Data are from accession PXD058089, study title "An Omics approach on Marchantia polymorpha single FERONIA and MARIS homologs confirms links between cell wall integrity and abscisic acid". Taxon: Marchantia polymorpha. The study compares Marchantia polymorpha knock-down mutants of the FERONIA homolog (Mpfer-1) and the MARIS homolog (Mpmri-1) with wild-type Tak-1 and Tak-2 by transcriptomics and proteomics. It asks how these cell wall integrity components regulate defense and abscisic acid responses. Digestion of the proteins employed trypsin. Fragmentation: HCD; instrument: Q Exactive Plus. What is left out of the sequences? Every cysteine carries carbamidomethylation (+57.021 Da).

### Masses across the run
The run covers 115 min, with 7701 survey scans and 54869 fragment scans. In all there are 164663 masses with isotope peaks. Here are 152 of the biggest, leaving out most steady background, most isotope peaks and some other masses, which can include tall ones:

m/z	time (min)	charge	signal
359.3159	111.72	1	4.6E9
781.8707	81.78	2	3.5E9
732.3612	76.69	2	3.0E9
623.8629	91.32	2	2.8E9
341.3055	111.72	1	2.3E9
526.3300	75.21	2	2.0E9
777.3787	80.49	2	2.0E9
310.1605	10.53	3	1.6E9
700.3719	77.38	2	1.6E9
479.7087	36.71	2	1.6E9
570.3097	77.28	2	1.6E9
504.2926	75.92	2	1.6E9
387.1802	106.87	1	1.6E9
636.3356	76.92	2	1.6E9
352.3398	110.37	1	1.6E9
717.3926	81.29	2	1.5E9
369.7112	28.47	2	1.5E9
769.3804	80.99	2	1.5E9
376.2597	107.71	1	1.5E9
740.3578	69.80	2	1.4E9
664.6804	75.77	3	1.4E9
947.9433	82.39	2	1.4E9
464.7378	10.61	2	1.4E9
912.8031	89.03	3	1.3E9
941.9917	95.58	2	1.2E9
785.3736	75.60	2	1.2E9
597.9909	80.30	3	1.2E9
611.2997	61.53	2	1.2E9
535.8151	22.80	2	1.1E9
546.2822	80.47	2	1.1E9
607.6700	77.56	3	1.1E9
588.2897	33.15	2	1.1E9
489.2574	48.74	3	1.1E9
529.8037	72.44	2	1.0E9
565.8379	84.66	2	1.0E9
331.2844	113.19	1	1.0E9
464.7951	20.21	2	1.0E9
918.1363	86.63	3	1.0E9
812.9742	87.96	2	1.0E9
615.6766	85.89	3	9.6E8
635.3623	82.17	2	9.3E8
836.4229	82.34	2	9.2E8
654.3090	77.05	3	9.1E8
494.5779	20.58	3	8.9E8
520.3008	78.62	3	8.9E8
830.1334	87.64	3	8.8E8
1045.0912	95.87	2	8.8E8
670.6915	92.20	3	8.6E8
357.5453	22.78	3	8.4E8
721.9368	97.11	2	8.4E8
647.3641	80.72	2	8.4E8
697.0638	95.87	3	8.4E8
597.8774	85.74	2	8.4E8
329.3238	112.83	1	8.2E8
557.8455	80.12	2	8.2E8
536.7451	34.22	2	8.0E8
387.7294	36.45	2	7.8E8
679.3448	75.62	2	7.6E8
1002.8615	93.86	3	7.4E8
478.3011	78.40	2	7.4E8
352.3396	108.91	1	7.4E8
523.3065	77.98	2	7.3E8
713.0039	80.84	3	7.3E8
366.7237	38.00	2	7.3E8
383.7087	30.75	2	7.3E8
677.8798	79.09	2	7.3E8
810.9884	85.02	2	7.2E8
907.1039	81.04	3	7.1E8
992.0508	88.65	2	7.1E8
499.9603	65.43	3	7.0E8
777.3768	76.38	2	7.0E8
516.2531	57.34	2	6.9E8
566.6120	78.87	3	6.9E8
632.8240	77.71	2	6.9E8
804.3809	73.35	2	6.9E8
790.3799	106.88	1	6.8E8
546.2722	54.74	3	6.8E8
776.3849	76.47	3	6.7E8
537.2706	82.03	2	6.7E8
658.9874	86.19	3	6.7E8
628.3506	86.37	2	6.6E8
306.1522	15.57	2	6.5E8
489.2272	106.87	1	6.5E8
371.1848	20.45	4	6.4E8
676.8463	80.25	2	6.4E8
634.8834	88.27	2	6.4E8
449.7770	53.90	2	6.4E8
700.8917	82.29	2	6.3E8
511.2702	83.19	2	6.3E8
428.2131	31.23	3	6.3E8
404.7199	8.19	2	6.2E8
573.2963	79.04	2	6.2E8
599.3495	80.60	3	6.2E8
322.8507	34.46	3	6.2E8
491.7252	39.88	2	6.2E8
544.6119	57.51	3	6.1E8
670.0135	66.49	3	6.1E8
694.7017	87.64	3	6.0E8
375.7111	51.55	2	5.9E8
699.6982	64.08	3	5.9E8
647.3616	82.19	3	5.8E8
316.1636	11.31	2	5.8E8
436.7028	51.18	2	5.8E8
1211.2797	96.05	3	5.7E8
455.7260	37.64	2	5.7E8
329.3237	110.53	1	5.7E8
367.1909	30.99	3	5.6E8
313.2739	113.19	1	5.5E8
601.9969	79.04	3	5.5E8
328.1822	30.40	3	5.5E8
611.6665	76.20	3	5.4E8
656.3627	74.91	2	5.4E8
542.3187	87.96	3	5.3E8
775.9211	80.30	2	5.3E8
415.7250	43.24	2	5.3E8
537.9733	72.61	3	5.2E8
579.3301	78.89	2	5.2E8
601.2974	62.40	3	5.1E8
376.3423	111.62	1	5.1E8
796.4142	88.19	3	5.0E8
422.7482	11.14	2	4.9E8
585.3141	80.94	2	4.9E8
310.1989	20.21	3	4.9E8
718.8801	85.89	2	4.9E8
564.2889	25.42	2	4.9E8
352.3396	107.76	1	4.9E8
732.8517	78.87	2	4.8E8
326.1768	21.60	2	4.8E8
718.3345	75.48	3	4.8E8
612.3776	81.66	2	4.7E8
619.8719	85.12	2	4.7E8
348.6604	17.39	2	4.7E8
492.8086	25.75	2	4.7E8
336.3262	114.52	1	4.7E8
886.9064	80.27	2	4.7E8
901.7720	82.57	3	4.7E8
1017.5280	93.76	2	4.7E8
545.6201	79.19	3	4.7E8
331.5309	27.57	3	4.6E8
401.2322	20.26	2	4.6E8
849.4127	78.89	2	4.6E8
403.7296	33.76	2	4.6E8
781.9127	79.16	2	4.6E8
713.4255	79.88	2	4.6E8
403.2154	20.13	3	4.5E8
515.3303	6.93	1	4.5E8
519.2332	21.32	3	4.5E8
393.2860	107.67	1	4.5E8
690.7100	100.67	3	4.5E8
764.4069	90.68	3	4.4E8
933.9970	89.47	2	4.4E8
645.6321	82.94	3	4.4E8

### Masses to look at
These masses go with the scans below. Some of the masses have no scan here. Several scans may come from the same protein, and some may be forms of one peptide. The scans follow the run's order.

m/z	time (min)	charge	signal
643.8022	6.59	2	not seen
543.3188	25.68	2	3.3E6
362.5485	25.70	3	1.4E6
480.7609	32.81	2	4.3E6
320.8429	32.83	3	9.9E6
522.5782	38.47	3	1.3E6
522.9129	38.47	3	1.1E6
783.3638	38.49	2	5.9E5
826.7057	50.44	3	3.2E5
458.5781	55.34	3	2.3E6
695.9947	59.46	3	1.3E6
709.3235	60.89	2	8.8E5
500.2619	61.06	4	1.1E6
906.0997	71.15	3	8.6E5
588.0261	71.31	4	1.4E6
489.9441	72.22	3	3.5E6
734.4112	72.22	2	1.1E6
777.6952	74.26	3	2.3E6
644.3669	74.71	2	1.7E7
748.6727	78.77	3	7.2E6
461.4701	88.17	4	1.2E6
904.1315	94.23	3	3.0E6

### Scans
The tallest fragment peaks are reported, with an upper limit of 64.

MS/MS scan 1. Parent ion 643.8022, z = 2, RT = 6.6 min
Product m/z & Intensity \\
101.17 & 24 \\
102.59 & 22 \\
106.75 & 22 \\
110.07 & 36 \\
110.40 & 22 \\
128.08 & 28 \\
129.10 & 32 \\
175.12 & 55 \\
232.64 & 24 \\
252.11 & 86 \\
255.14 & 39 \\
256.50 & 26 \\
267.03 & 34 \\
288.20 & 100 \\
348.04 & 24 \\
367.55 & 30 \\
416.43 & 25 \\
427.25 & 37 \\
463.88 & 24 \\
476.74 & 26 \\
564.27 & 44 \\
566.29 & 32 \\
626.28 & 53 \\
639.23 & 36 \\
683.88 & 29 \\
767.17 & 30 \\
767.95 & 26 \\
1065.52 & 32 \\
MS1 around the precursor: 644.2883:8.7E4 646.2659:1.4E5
Peaks accounted for: none
Proposed sequence: unidentified

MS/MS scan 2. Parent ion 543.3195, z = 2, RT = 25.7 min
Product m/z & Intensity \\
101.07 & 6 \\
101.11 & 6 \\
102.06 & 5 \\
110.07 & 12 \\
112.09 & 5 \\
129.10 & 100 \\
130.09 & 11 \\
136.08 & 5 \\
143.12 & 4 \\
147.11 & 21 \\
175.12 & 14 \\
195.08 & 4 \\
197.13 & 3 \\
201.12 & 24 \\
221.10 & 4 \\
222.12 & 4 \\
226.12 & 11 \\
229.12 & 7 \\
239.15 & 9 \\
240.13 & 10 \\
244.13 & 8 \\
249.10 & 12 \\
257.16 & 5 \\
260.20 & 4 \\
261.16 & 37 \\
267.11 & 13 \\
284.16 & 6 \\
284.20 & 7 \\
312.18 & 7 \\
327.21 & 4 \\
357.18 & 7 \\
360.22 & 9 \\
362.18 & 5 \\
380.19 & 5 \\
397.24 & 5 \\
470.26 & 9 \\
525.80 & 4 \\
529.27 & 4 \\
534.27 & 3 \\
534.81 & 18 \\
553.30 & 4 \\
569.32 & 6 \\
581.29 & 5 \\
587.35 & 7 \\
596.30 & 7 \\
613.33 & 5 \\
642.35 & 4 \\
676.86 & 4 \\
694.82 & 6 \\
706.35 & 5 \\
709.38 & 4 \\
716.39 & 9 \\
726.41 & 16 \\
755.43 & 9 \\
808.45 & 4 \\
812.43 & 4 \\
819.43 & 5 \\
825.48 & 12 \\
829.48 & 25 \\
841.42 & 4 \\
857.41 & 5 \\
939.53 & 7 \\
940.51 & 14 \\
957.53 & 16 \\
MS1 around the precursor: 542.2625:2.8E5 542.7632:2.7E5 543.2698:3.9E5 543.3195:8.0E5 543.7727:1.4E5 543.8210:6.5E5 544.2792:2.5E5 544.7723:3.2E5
Peaks accounted for: 147.11 = y1, 261.16 = y2, 360.22 = y3, 587.35 = y5, 716.39 = y6, 829.48 = y7, 957.53 = y8, 257.16 = b2, 613.33 = b5, 726.41 = b6, 825.48 = b7, 939.53 = b8, 470.26 = b8²⁺, 129.10 = y1-H2O, 130.09 = y1-NH3, 244.13 = y2-NH3, 940.51 = y8-NH3, 239.15 = b2-H2O, 240.13 = b2-NH3, 596.30 = b5-NH3, 709.38 = b6-NH3, 808.45 = b7-NH3, 101.11 = a1, 534.81 = parent-NH3²⁺, 357.18 = int LEN, 101.07 = imm Q, 102.06 = imm E
Proposed sequence: KQLENIVNK (high, 99%)
Source protein: Uncharacterized protein (AXG93_1278s1010, A0A176WS24)

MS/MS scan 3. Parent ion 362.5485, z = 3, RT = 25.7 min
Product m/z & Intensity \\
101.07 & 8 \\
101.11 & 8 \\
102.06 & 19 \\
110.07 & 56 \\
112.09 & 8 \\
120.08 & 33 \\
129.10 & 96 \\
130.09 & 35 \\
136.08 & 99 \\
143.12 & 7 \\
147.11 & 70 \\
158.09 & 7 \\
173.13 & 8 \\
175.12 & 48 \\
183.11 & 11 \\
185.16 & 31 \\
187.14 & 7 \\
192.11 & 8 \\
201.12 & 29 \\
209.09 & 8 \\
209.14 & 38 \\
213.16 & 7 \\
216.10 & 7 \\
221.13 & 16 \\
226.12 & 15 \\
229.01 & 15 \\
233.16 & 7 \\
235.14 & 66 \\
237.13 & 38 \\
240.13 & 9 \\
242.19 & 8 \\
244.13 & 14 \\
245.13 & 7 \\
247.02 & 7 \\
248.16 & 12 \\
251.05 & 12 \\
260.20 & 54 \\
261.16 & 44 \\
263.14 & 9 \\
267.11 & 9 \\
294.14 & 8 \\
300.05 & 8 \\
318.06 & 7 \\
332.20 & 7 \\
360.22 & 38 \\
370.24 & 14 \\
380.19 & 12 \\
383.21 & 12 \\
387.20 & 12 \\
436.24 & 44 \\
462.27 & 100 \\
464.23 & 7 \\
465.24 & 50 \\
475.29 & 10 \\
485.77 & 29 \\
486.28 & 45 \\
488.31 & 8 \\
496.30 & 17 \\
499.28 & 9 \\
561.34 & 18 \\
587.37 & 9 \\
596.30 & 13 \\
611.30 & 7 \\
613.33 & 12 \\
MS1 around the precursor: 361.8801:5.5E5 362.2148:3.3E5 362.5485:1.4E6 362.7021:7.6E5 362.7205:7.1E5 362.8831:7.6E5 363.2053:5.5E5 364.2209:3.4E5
Same neutral mass as scan 2, in a different charge state and at about the same time. Shared peaks include that scan's b5, y1, y2 and y3.
Peaks accounted for: 147.11 = y1, 261.16 = y2, 360.22 = y3, 370.24 = b3, 499.28 = b4, 613.33 = b5, 129.10 = y1-H2O, 130.09 = y1-NH3, 244.13 = y2-NH3, 240.13 = b2-NH3, 120.08 = b2-H2O²⁺, 596.30 = b5-NH3, 101.11 = a1, 101.07 = imm Q, 102.06 = imm E
Proposed sequence: KQLENIVNK (high, 99%)
Source protein: Uncharacterized protein (AXG93_1278s1010, A0A176WS24)

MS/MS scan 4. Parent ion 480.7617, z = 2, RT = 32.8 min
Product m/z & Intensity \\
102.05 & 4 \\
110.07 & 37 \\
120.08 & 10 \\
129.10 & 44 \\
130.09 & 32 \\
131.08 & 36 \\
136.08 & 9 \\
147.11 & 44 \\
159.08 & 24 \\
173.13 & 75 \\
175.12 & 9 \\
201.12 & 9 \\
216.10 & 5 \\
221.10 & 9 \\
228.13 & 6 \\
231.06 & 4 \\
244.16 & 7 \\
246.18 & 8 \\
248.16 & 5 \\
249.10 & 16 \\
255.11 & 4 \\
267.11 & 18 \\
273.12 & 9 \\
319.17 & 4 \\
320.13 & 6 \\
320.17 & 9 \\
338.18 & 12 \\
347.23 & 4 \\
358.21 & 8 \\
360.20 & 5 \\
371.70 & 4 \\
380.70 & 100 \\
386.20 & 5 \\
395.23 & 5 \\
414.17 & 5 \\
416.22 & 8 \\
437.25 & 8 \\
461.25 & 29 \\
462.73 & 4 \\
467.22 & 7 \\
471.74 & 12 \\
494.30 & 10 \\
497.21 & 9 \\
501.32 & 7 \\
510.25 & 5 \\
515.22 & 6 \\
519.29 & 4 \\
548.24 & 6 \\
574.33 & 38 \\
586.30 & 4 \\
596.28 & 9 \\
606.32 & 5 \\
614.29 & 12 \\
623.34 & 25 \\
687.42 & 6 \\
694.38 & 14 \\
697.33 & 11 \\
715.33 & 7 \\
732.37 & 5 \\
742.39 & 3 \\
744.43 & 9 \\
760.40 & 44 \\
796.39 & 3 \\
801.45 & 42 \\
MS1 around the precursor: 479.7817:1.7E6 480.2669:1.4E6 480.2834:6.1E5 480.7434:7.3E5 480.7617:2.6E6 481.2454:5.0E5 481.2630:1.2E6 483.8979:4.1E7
Peaks accounted for: 147.11 = y1, 246.18 = y2, 347.23 = y3, 494.30 = y4, 623.34 = y5, 760.40 = y6, 380.70 = y6²⁺, 437.25 = y7²⁺, 201.12 = b2, 338.18 = b3, 467.22 = b4, 614.29 = b5, 129.10 = y1-H2O, 130.09 = y1-NH3, 606.32 = y5-NH3, 742.39 = y6-H2O, 371.70 = y6-H2O²⁺, 320.17 = b3-H2O, 596.28 = b5-H2O, 697.33 = b6-H2O, 796.39 = b7-H2O, 173.13 = a2, 586.30 = a5, 249.10 = int HE-H2O, 267.11 = int HE, 414.17 = int HEF, 515.22 = int HEFT, 102.05 = imm E, 110.07 = imm H, 120.08 = imm F
Proposed sequence: SIHEFTVK (high, 99%)
Source protein: Glutathione peroxidase (MARPO_0023s0153, A0A2R6XCW3)

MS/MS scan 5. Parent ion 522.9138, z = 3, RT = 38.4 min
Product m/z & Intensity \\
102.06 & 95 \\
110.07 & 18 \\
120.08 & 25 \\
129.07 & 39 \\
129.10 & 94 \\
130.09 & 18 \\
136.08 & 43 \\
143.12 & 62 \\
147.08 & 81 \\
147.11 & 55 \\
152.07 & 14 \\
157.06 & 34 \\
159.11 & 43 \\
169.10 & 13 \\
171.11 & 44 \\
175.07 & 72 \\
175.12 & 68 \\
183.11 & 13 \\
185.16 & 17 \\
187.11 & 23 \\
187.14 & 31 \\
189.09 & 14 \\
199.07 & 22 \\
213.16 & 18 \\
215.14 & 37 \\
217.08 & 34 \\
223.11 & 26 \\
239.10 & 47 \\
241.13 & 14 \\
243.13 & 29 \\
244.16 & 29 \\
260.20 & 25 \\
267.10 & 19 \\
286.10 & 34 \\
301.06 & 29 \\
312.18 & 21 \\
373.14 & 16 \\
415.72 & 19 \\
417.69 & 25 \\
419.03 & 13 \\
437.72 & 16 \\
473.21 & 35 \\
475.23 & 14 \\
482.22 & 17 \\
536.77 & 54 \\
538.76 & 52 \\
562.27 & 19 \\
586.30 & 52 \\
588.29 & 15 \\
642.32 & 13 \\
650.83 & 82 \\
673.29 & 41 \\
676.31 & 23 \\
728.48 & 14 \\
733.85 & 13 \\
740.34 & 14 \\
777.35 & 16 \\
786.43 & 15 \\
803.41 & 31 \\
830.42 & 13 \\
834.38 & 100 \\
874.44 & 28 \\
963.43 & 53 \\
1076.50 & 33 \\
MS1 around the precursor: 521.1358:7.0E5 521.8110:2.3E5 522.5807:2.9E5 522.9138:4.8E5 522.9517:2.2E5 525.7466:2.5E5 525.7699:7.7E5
Peaks accounted for: 175.12 = y1, 312.18 = y2, 562.27 = y4, 676.31 = y5, 777.35 = y6, 834.38 = y7, 417.69 = y7²⁺, 963.43 = y8, 482.22 = y8²⁺, 1076.50 = y9, 538.76 = y9²⁺, 588.29 = y10²⁺, 175.07 = b2, 473.21 = y8-H2O²⁺, 157.06 = b2-H2O, 286.10 = b3-H2O, 373.14 = b4-H2O, 147.08 = a2, 102.06 = imm E, 110.07 = imm H, 136.08 = imm Y
Proposed sequence: SSESVLEGTNSYHR picked at isotope +1 (high, 99%)
Source protein: Uncharacterized protein (AXG93_4170s1140, A0A176VMM4)

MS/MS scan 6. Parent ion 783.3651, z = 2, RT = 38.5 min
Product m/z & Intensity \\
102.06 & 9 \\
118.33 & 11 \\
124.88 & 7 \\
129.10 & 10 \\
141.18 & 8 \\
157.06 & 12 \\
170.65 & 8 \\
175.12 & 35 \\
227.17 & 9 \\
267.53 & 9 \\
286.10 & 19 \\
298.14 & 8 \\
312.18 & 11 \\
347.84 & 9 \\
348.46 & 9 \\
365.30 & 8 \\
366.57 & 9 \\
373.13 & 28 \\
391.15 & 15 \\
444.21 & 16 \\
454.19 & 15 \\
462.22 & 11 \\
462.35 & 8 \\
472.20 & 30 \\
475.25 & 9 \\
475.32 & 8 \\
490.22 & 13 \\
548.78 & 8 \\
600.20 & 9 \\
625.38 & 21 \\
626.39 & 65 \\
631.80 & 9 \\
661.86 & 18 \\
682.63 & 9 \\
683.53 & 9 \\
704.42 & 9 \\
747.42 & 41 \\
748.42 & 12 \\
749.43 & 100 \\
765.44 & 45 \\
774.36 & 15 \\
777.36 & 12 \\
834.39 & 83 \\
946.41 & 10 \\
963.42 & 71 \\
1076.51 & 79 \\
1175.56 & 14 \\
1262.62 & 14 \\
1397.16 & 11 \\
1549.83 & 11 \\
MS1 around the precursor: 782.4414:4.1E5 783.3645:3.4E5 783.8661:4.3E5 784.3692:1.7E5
Peaks accounted for: 175.12 = y1, 312.18 = y2, 475.25 = y3, 777.36 = y6, 834.39 = y7, 963.42 = y8, 1076.51 = y9, 1262.62 = y11, 391.15 = b4, 490.22 = b5, 946.41 = y8-NH3, 157.06 = b2-H2O, 286.10 = b3-H2O, 373.13 = b4-H2O, 472.20 = b5-H2O, 462.22 = a5, 774.36 = parent-H2O²⁺, 102.06 = imm E
Proposed sequence: SSESVLEGTNSYHR (high, 99%)
Source protein: Uncharacterized protein (AXG93_4170s1140, A0A176VMM4)

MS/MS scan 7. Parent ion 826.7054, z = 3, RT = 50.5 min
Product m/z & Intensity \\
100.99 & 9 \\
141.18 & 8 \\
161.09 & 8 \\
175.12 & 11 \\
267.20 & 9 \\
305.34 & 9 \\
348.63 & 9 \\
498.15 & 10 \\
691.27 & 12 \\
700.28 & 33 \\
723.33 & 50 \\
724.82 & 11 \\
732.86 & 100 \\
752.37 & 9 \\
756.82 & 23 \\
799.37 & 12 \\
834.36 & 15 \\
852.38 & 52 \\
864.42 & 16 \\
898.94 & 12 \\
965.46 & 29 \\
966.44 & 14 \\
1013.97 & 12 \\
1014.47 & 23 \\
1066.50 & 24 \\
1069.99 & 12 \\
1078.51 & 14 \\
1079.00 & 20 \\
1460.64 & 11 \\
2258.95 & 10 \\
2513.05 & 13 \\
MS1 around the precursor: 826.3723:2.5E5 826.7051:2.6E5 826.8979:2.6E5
Peaks accounted for: 175.12 = y1, 723.33 = y6, 852.38 = y7, 965.46 = y8, 1013.97 = y18²⁺, 1078.51 = y19²⁺, 700.28 = b13²⁺, 756.82 = b14²⁺, 834.36 = y7-H2O, 1069.99 = y19-NH3²⁺, 691.27 = b13-H2O²⁺, 1014.47 = y18²⁺ iso1
Proposed sequence: SSM[Oxidation]ESGSHLHNSELIEGQEFSR picked at isotope +1 (fairly high, 90%)
Source protein: Uncharacterized protein (AXG93_4170s1140, A0A176VMM4)

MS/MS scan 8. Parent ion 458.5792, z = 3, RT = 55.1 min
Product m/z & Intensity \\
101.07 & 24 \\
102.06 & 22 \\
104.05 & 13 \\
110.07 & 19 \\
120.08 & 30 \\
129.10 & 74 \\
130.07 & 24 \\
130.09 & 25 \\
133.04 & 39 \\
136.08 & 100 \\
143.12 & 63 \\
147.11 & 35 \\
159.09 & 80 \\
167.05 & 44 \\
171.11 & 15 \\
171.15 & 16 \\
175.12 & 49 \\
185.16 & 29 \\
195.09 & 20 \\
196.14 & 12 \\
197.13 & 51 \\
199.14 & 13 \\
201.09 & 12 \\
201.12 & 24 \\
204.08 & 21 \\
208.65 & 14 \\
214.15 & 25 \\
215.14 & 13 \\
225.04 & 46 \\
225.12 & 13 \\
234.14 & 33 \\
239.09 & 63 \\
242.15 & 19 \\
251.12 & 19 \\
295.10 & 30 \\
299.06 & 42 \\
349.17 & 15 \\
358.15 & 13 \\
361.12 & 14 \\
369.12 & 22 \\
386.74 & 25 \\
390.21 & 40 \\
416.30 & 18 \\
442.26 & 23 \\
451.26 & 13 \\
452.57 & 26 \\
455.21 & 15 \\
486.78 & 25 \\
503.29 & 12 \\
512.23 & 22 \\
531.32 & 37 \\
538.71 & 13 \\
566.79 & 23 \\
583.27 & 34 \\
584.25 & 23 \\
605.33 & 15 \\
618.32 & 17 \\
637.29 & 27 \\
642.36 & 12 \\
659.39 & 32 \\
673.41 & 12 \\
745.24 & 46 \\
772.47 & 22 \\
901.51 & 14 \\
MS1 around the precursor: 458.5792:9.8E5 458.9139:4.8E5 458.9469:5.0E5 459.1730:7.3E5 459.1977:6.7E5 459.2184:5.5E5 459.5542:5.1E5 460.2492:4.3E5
Peaks accounted for: 175.12 = y1, 416.30 = y3, 208.65 = y3²⁺, 531.32 = y4, 659.39 = y5, 772.47 = y6, 386.74 = y6²⁺, 901.51 = y7, 451.26 = y7²⁺, 486.78 = y8²⁺, 566.79 = y9²⁺, 242.15 = b2, 642.36 = y5-NH3, 442.26 = y7-H2O²⁺, 225.12 = b2-NH3, 455.21 = b4-H2O, 584.25 = b5-H2O, 101.07 = a1, 214.15 = a2, 452.57 = parent-H2O³⁺, 361.12 = int CAE, 102.06 = imm E, 133.04 = imm C(cam)
Proposed sequence: QLCAELQDLKR (high, 99%)
Source protein: Exocyst component Exo84 C-terminal domain-containing protein (AXG93_2997s1250, A0A176VRM7)

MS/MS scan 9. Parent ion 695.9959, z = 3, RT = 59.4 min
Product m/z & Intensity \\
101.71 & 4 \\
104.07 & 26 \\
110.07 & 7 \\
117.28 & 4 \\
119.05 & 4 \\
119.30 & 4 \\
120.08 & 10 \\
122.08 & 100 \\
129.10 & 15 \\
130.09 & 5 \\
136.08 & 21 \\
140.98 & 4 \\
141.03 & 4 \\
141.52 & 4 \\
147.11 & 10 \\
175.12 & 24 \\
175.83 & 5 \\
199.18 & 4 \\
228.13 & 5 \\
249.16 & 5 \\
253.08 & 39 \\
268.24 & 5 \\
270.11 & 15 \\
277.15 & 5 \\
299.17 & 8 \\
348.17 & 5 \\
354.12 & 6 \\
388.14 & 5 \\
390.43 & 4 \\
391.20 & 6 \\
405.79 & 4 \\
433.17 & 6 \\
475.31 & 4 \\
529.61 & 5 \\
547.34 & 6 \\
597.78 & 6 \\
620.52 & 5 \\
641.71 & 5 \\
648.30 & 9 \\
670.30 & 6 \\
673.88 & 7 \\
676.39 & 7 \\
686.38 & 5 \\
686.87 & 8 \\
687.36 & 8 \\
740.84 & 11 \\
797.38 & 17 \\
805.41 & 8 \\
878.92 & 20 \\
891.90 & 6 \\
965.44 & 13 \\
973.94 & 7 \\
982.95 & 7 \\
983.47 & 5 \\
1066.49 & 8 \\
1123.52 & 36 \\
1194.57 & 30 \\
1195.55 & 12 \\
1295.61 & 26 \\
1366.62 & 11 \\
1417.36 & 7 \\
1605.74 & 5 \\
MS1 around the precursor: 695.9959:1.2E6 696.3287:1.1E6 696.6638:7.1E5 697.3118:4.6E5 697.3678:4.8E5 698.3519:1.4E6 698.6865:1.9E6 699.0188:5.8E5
Peaks accounted for: none
Proposed sequence: no reliable match

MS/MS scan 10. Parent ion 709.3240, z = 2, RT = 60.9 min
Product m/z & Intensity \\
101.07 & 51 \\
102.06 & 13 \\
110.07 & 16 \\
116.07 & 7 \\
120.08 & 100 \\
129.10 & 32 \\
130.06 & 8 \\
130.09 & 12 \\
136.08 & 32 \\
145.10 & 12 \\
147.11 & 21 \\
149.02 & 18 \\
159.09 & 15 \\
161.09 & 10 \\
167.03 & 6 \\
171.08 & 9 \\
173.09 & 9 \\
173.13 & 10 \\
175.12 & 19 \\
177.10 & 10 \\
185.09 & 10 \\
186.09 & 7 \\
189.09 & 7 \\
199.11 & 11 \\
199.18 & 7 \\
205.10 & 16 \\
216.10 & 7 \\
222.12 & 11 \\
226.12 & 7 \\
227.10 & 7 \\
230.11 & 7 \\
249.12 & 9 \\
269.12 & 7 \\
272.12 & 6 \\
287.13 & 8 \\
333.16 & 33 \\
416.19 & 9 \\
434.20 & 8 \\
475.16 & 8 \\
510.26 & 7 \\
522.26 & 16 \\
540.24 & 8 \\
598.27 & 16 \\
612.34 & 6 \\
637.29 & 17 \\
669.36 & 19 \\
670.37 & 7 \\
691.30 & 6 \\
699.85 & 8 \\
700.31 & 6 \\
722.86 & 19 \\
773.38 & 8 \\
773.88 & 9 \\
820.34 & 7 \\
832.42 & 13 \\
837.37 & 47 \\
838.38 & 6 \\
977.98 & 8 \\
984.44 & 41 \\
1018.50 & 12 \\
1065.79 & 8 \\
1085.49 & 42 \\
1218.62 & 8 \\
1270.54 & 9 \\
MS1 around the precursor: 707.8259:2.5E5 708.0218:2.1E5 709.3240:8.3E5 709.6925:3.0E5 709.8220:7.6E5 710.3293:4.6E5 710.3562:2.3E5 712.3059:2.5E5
Peaks accounted for: 147.11 = y1, 522.26 = y4, 637.29 = y5, 837.37 = y7, 984.44 = y8, 1085.49 = y9, 205.10 = b2, 333.16 = b3, 434.20 = b4, 129.10 = y1-H2O, 130.09 = y1-NH3, 691.30 = y6-NH3, 820.34 = y7-NH3, 598.27 = y10-H2O²⁺, 416.19 = b4-H2O, 177.10 = a2, 700.31 = parent-H2O²⁺, 186.09 = int GQ, 230.11 = int QT, 249.12 = int TF, 269.12 = int GQT-H2O, 287.13 = int GQT, 101.07 = imm Q, 102.06 = imm E, 120.08 = imm F
Proposed sequence: FGQTFEADNNFK (high, 99%)
Source protein: Expansin (AXG93_3242s1440, A0A176WIU0)

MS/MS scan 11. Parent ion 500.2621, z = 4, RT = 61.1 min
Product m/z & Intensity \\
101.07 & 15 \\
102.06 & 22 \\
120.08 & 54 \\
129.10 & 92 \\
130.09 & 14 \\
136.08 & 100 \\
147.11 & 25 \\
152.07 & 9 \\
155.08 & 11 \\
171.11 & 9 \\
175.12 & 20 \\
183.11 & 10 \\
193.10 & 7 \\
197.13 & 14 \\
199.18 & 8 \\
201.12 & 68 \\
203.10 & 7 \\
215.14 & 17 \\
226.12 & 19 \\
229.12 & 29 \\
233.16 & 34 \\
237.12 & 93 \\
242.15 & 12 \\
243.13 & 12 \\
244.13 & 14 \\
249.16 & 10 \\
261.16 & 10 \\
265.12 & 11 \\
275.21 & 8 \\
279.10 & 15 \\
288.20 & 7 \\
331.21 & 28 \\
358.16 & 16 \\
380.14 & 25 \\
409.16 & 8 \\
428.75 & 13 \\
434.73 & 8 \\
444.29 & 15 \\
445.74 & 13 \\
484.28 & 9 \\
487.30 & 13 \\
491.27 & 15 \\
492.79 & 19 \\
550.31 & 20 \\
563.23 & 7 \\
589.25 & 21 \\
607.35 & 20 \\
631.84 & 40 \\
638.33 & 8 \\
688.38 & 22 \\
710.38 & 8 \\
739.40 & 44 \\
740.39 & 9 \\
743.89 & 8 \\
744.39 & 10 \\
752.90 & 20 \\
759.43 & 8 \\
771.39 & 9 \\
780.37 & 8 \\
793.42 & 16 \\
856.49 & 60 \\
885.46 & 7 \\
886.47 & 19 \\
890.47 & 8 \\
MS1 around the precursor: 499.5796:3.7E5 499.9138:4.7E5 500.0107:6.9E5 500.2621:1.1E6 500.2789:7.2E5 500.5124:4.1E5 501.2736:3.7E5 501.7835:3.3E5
Peaks accounted for: 147.11 = y1, 275.21 = y2, 759.43 = y7, 856.49 = y8, 428.75 = y8²⁺, 492.79 = y9²⁺, 550.31 = y10²⁺, 631.84 = y11²⁺, 688.38 = y12²⁺, 752.90 = y13²⁺, 265.12 = b2, 380.14 = b3, 129.10 = y1-H2O, 130.09 = y1-NH3, 484.28 = y9-NH3²⁺, 743.89 = y13-H2O²⁺, 744.39 = y13-NH3²⁺, 237.12 = a2, 358.16 = int DLE, 101.07 = imm Q, 102.06 = imm E, 136.08 = imm Y
Proposed sequence: TYDLEIYDKPGGELQKK picked at isotope +1 (high, 99%)
Source protein: Uncharacterized protein (AXG93_1278s1010, A0A176WS24)

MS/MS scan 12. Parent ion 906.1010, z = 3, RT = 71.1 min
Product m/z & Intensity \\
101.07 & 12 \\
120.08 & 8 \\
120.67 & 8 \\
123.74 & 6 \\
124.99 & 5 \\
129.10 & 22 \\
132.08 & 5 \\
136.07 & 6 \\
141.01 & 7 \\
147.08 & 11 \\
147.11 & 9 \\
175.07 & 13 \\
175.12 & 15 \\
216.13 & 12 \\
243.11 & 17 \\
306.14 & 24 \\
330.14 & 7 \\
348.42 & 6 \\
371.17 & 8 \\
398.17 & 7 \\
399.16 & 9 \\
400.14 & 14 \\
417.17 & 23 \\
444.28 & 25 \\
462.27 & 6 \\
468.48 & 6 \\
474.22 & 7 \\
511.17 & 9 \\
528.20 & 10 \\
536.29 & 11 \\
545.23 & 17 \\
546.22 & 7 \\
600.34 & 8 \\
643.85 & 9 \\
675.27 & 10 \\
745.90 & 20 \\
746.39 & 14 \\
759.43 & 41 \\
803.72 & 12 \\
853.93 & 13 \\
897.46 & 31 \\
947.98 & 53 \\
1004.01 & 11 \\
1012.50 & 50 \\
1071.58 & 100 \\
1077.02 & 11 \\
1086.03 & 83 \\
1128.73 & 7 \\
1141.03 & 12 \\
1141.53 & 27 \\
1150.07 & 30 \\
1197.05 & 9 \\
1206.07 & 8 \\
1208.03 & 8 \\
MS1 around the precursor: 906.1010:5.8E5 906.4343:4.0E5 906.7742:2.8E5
Peaks accounted for: 175.12 = y1, 462.27 = y4, 759.43 = y7, 1071.58 = y10, 536.29 = y10²⁺, 600.34 = y11²⁺, 643.85 = y12²⁺, 745.90 = y14²⁺, 853.93 = y16²⁺, 897.46 = y17²⁺, 947.98 = y18²⁺, 1012.50 = y19²⁺, 1086.03 = y20²⁺, 1150.07 = y21²⁺, 175.07 = b2, 417.17 = b4, 545.23 = b5, 1077.02 = y20-H2O²⁺, 1141.53 = y21-NH3²⁺, 399.16 = b4-H2O, 400.14 = b4-NH3, 528.20 = b5-NH3, 675.27 = b6-NH3, 147.08 = a2, 216.13 = int SK, 243.11 = int NQ, 330.14 = int SNQ, 371.17 = int NQQ, 101.07 = imm Q, 120.08 = imm F
Proposed sequence: SSNQQFETSTDGFSKPSQPSLLSSR picked at isotope +1 (high, 99%)
Source protein: Uncharacterized protein (AXG93_4170s1140, A0A176VMM4)

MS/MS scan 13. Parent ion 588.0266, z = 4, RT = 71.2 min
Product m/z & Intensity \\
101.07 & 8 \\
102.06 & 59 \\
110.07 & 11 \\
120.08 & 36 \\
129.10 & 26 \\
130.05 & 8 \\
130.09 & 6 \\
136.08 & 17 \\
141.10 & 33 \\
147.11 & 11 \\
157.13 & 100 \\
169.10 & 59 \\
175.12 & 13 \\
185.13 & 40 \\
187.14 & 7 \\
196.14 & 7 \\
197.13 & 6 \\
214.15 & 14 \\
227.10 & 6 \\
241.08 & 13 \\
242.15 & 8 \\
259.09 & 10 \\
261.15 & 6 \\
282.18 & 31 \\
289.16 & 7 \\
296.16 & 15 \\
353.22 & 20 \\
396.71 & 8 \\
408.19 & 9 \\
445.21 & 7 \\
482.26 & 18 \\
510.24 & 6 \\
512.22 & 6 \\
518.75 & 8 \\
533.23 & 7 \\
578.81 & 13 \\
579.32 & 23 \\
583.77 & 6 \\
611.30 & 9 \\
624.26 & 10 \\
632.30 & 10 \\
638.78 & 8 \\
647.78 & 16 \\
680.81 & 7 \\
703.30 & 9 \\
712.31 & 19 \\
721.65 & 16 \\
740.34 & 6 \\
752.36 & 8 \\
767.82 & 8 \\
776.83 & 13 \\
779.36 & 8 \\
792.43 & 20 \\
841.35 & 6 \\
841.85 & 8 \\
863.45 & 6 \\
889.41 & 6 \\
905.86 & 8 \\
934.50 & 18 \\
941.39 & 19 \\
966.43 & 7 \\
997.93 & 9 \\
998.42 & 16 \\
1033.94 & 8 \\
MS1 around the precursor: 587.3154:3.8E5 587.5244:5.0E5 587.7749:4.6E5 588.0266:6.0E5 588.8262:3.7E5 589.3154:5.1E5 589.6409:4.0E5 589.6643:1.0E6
Peaks accounted for: 147.11 = y1, 261.15 = y2, 408.19 = y3, 624.26 = y5, 752.36 = y6, 889.41 = y7, 445.21 = y7²⁺, 518.75 = y8²⁺, 647.78 = y10²⁺, 712.31 = y11²⁺, 776.83 = y12²⁺, 841.35 = y13²⁺, 905.86 = y14²⁺, 941.39 = y15²⁺, 997.93 = y16²⁺, 721.65 = y18³⁺, 185.13 = b2, 282.18 = b3, 353.22 = b4, 129.10 = y1-H2O, 130.09 = y1-NH3, 638.78 = y10-H2O²⁺, 703.30 = y11-H2O²⁺, 767.82 = y12-H2O²⁺, 157.13 = a2, 141.10 = int PA-CO, 169.10 = int PA, 241.08 = int EE-H2O, 259.09 = int EE, 482.26 = int PALAE, 611.30 = int PALAEE, 102.06 = imm E, 110.07 = imm H, 120.08 = imm F, 841.85 = y13²⁺ iso1
Proposed sequence: ALPALAEEEEEEFHKTDM[Oxidation]NK picked at isotope +2 (high, 99%)
Source protein: Exocyst component Exo84 C-terminal domain-containing protein (AXG93_2997s1250, A0A176VRM7)

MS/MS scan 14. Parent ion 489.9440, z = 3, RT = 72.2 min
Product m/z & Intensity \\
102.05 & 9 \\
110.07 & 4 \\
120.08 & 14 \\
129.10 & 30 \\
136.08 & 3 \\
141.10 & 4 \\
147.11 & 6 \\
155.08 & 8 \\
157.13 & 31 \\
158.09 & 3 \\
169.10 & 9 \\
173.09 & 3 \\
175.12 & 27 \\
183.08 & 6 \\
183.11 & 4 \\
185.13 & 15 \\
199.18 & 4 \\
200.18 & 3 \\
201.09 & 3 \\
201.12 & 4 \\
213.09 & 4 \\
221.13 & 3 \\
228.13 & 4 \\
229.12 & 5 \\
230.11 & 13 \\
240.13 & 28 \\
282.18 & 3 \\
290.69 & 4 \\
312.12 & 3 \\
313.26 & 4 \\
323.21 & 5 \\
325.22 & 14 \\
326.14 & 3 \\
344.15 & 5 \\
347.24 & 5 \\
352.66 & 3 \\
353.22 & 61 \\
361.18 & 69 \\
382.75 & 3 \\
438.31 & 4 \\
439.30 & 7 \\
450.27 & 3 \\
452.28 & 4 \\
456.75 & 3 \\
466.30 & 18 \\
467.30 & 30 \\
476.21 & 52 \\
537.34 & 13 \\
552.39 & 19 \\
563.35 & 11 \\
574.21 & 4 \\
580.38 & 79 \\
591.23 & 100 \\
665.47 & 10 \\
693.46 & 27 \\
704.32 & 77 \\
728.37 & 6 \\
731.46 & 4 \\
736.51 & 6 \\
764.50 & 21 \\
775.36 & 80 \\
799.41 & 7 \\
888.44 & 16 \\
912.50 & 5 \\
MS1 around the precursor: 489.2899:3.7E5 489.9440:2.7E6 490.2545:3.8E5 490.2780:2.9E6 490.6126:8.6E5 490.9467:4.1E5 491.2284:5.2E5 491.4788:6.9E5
Peaks accounted for: 175.12 = y1, 361.18 = y3, 476.21 = y4, 591.23 = y5, 704.32 = y6, 352.66 = y6²⁺, 775.36 = y7, 888.44 = y8, 325.22 = b3, 467.30 = b5, 580.38 = b6, 290.69 = b6²⁺, 693.46 = b7, 347.24 = b7²⁺, 764.50 = b8, 382.75 = b8²⁺, 158.09 = y1-NH3, 344.15 = y3-NH3, 574.21 = y5-NH3, 450.27 = b5-NH3, 563.35 = b6-NH3, 282.18 = b6-NH3²⁺, 200.18 = a2, 439.30 = a5, 552.39 = a6, 665.47 = a7, 736.51 = a8, 141.10 = int PA-CO, 157.13 = int AL-CO, 169.10 = int PA, 185.13 = int AL, 201.12 = int LD-CO, 229.12 = int LD, 240.13 = int PAA, 353.22 = int PAAL, 466.30 = int PAALL, 537.34 = int PAALLA, 102.05 = imm E
Proposed sequence: KVPAALLALDDGER (high, 99%)
Source protein: Exocyst component Exo84 C-terminal domain-containing protein (AXG93_2997s1250, A0A176VRM7)

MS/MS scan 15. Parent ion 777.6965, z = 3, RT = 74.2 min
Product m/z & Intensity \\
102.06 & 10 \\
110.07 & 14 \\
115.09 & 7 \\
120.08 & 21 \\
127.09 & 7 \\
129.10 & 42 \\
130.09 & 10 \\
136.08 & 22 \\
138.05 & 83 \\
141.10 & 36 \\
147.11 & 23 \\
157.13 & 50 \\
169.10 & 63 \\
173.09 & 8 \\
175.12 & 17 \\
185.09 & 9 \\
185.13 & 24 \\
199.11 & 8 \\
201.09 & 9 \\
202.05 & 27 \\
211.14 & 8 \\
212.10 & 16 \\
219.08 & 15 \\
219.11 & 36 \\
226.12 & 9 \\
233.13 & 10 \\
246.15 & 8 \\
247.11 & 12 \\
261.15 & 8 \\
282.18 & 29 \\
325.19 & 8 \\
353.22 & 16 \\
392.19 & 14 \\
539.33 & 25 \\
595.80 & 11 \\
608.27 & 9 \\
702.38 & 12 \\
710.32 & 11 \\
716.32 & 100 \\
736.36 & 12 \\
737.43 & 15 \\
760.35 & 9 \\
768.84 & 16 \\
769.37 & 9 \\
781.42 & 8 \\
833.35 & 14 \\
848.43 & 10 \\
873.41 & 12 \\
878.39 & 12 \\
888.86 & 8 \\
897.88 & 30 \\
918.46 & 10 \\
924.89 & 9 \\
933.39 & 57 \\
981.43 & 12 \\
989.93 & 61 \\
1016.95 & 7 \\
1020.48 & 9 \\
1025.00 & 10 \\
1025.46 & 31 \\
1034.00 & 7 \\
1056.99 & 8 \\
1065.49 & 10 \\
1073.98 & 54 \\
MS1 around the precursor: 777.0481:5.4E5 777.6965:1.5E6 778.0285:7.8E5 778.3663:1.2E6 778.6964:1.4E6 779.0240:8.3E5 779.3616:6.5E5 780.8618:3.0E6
Peaks accounted for: 147.11 = y1, 261.15 = y2, 392.19 = y3, 608.27 = y5, 736.36 = y6, 873.41 = y7, 1020.48 = y8, 833.35 = y13²⁺, 897.88 = y14²⁺, 933.39 = y15²⁺, 989.93 = y16²⁺, 1025.46 = y17²⁺, 1073.98 = y18²⁺, 716.32 = y18³⁺, 185.13 = b2, 282.18 = b3, 353.22 = b4, 129.10 = y1-H2O, 130.09 = y1-NH3, 888.86 = y14-H2O²⁺, 924.89 = y15-NH3²⁺, 981.43 = y16-NH3²⁺, 1016.95 = y17-NH3²⁺, 157.13 = a2, 141.10 = int PA-CO, 169.10 = int PA, 173.09 = int AE-CO, 201.09 = int AE, 211.14 = int LP, 102.06 = imm E, 110.07 = imm H, 120.08 = imm F
Proposed sequence: ALPALAEEEEEEFHKTDMNK (high, 99%)
Source protein: Exocyst component Exo84 C-terminal domain-containing protein (AXG93_2997s1250, A0A176VRM7)

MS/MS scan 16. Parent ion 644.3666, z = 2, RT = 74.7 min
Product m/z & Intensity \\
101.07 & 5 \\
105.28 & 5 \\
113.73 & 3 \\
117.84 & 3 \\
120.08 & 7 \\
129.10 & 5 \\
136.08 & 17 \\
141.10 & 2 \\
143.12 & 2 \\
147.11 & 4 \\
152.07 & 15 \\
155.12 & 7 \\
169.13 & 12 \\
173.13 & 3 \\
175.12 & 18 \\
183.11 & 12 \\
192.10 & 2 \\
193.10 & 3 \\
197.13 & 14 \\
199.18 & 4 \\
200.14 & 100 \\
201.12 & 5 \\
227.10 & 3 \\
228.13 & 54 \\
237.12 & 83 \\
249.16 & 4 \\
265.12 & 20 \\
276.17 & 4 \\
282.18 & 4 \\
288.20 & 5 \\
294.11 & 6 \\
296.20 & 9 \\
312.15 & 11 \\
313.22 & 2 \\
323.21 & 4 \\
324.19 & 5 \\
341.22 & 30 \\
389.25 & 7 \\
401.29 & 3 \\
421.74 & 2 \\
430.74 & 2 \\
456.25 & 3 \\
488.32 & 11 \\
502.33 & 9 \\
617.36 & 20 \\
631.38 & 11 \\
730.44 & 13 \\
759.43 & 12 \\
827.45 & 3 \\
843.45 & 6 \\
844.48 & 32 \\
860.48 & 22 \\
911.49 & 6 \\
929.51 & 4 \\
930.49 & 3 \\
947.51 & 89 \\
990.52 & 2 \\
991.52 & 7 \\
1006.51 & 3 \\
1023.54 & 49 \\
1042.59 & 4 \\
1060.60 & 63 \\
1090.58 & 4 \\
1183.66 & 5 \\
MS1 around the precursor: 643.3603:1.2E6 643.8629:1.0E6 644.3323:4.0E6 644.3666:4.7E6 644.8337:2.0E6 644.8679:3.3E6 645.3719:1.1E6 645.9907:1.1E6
Peaks accounted for: 175.12 = y1, 288.20 = y2, 401.29 = y3, 502.33 = y4, 631.38 = y5, 759.43 = y6, 860.48 = y7, 430.74 = y7²⁺, 947.51 = y8, 1060.60 = y9, 228.13 = b2, 341.22 = b3, 843.45 = y7-NH3, 421.74 = y7-H2O²⁺, 929.51 = y8-H2O, 930.49 = y8-NH3, 1042.59 = y9-H2O, 323.21 = b3-H2O, 324.19 = b3-NH3, 200.14 = a2, 313.22 = a3, 173.13 = int LS-CO, 183.11 = int LS-H2O, 201.12 = int LS, 101.07 = imm Q
Proposed sequence: NLLSTQETLIR (high, 99%)
Source protein: Exocyst component Exo84 C-terminal domain-containing protein (AXG93_2997s1250, A0A176VRM7)

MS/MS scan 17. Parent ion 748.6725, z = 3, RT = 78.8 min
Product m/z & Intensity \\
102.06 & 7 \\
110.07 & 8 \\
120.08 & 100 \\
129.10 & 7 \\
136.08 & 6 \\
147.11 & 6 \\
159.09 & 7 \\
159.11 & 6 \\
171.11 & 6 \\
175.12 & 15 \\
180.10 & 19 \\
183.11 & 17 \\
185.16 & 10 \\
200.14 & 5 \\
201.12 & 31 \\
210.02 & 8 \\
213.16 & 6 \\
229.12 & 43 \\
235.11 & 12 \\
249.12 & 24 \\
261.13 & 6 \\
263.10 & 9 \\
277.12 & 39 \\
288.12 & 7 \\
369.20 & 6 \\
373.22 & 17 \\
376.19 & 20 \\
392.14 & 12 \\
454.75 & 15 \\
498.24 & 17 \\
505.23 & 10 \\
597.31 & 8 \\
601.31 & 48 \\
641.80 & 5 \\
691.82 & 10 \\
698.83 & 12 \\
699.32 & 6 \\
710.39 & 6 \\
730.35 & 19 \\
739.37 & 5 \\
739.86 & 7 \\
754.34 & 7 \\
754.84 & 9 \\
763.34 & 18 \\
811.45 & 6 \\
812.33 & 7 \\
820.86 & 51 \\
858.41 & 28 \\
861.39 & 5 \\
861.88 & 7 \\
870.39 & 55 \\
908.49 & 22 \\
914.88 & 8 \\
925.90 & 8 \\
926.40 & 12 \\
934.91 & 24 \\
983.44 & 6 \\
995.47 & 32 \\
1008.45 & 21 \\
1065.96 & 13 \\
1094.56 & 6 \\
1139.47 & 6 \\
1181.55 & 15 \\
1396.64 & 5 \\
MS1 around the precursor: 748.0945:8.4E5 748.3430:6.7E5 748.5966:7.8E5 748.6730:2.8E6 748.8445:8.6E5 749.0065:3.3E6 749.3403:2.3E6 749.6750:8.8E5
Peaks accounted for: 175.12 = y1, 373.22 = y3, 601.31 = y5, 730.35 = y6, 858.41 = y7, 995.47 = y8, 498.24 = y8²⁺, 1181.55 = y9, 641.80 = y10²⁺, 1396.64 = y11, 698.83 = y11²⁺, 763.34 = y12²⁺, 820.86 = y13²⁺, 870.39 = y14²⁺, 934.91 = y15²⁺, 1008.45 = y16²⁺, 1065.96 = y17²⁺, 229.12 = b2, 376.19 = b3, 505.23 = b4, 754.34 = y12-H2O²⁺, 754.84 = y12-NH3²⁺, 861.39 = y14-H2O²⁺, 925.90 = y15-H2O²⁺, 926.40 = y15-NH3²⁺, 201.12 = a2, 235.11 = int DF-CO, 249.12 = int FE-CO, 263.10 = int DF, 277.12 = int FE, 392.14 = int DFE, 102.06 = imm E, 110.07 = imm H, 120.08 = imm F, 159.09 = imm W
Proposed sequence: LDFEVDENTWHQEPMPTR (high, 99%)
Source protein: Exocyst component Exo84 C-terminal domain-containing protein (AXG93_2997s1250, A0A176VRM7)

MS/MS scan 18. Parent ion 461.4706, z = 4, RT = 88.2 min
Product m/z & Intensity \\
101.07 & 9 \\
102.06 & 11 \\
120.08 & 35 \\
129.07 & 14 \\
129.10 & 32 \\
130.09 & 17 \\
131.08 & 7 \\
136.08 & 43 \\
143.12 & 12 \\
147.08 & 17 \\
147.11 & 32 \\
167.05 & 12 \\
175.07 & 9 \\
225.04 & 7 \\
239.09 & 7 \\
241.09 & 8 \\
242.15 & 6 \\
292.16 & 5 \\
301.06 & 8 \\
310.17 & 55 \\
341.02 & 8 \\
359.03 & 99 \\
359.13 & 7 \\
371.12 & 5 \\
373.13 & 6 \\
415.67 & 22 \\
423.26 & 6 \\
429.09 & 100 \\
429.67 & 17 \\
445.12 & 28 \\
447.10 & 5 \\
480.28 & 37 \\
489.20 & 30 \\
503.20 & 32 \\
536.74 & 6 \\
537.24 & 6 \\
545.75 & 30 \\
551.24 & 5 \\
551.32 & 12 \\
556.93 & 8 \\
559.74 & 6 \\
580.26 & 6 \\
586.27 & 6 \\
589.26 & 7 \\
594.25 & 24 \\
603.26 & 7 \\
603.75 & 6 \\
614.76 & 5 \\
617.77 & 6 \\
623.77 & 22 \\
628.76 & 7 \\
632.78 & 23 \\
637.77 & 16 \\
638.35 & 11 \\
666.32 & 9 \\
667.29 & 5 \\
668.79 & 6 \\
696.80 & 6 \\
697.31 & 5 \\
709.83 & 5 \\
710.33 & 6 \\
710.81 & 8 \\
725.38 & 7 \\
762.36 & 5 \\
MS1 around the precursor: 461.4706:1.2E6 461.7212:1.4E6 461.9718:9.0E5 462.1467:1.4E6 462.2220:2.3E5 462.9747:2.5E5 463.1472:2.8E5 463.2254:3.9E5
Peaks accounted for: none
Proposed sequence: unassigned

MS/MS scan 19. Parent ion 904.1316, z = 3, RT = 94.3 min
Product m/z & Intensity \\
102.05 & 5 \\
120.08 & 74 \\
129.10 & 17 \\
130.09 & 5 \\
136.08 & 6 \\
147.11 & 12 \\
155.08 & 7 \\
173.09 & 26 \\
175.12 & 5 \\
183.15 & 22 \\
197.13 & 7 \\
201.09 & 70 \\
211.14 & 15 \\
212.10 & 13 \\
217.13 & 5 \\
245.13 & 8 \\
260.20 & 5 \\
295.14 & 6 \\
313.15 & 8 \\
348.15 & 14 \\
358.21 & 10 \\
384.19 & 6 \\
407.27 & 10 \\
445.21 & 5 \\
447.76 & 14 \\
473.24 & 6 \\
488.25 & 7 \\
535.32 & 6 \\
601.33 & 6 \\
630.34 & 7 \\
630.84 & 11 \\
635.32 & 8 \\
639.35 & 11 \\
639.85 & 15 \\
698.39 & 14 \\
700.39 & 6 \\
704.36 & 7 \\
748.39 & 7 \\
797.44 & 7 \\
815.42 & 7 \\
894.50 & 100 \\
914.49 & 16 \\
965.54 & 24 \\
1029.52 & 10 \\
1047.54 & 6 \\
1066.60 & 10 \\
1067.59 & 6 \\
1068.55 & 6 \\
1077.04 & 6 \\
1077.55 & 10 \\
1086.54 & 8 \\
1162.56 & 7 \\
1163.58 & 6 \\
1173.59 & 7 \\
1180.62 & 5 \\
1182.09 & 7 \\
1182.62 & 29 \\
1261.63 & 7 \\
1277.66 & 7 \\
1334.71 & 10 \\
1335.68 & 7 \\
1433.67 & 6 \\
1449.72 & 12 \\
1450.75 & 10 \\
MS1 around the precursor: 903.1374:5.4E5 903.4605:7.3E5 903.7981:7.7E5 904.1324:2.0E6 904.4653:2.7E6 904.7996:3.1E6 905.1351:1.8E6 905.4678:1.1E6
Peaks accounted for: 147.11 = y1, 260.20 = y2, 407.27 = y3, 535.32 = y4, 698.39 = y5, 797.44 = y6, 894.50 = y7, 447.76 = y7²⁺, 965.54 = y8, 1066.60 = y9, 1180.62 = y10, 1277.66 = y11, 639.35 = y11²⁺, 1334.71 = y12, 1449.72 = y13, 1077.04 = y19²⁺, 1182.09 = y21²⁺, 201.09 = b2, 348.15 = b3, 445.21 = b4, 1047.54 = b9, 1162.56 = b10, 1261.63 = b11, 1433.67 = b13, 129.10 = y1-H2O, 130.09 = y1-NH3, 630.34 = y11-H2O²⁺, 630.84 = y11-NH3²⁺, 1068.55 = y19-NH3²⁺, 1173.59 = y21-NH3²⁺, 1029.52 = b9-H2O, 173.09 = a2, 155.08 = int GP, 183.15 = int PI-CO, 197.13 = int PV, 211.14 = int PI, 212.10 = int PN, 217.13 = int FP-CO, 245.13 = int FP, 295.14 = int PNT-H2O, 313.15 = int PNT, 358.21 = int FPI, 384.19 = int PNTA, 473.24 = int PIFD, 488.25 = int PVYQ, 601.33 = int PIFDK, 635.32 = int PVYQF, 700.39 = int PIFDKV, 748.39 = int PVYQFL, 102.05 = imm E, 120.08 = imm F, 136.08 = imm Y, 639.85 = y11²⁺ iso1, 1077.55 = y19²⁺ iso1
Proposed sequence: AEFPIFDKVDVN[Deamidated]GPNTAPVYQFLK (fairly high, 95%)
Source protein: Glutathione peroxidase (MARPO_0023s0153, A0A2R6XCW3)

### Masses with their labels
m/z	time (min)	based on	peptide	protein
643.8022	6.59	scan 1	no label	-
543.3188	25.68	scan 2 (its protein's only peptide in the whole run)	KQLENIVNK	Uncharacterized protein (A0A176WS24) (rests on one peptide)
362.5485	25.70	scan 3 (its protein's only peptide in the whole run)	KQLENIVNK	Uncharacterized protein (A0A176WS24) (rests on one peptide)
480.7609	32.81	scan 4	SIHEFTVK	Glutathione peroxidase (A0A2R6XCW3)
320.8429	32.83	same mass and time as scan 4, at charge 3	SIHEFTVK	Glutathione peroxidase (A0A2R6XCW3)
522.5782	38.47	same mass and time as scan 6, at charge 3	SSESVLEGTNSYHR	Uncharacterized protein (A0A176VMM4)
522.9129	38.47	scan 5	SSESVLEGTNSYHR picked at isotope +1	Uncharacterized protein (A0A176VMM4)
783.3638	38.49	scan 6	SSESVLEGTNSYHR	Uncharacterized protein (A0A176VMM4)
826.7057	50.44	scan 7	SSM[Oxidation]ESGSHLHNSELIEGQEFSR picked at isotope +1	Uncharacterized protein (A0A176VMM4)
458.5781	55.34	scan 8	QLCAELQDLKR	Exocyst component Exo84 C-terminal domain-containing protein (A0A176VRM7)
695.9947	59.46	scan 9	no label	-
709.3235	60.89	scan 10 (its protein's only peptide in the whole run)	FGQTFEADNNFK	Expansin (A0A176WIU0) (rests on one peptide)
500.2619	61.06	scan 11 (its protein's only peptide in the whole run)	TYDLEIYDKPGGELQKK picked at isotope +1	Uncharacterized protein (A0A176WS24) (rests on one peptide)
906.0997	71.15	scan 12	SSNQQFETSTDGFSKPSQPSLLSSR picked at isotope +1	Uncharacterized protein (A0A176VMM4)
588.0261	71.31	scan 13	ALPALAEEEEEEFHKTDM[Oxidation]NK picked at isotope +2	Exocyst component Exo84 C-terminal domain-containing protein (A0A176VRM7)
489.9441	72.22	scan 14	KVPAALLALDDGER	Exocyst component Exo84 C-terminal domain-containing protein (A0A176VRM7)
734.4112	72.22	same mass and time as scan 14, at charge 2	KVPAALLALDDGER	Exocyst component Exo84 C-terminal domain-containing protein (A0A176VRM7)
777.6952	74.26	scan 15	ALPALAEEEEEEFHKTDMNK	Exocyst component Exo84 C-terminal domain-containing protein (A0A176VRM7)
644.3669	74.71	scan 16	NLLSTQETLIR	Exocyst component Exo84 C-terminal domain-containing protein (A0A176VRM7)
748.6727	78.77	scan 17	LDFEVDENTWHQEPMPTR	Exocyst component Exo84 C-terminal domain-containing protein (A0A176VRM7)
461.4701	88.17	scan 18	no label	-
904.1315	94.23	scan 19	AEFPIFDKVDVN[Deamidated]GPNTAPVYQFLK	Glutathione peroxidase (A0A2R6XCW3)

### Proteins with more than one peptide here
- Scans 2, 3 and 11: 2 peptides of Uncharacterized protein (AXG93_1278s1010, A0A176WS24). These scans cover residues 153-161 and 171-187 of its 313 residues.
- Scans 4 and 19: 2 peptides of Glutathione peroxidase (MARPO_0023s0153, A0A2R6XCW3). These scans cover residues 102-109 and 188-211 of its 276 residues.
- Scans 5, 6, 7 and 12: 3 peptides of Uncharacterized protein (AXG93_4170s1140, A0A176VMM4). These scans cover residues 165-189, 225-246 and 268-281 of its 1257 residues.
- Scans 8, 13, 14, 15, 16 and 17: 5 peptides of Exocyst component Exo84 C-terminal domain-containing protein (AXG93_2997s1250, A0A176VRM7). These scans cover residues 61-71, 107-117, 169-182, 476-495 and 603-620 of its 784 residues.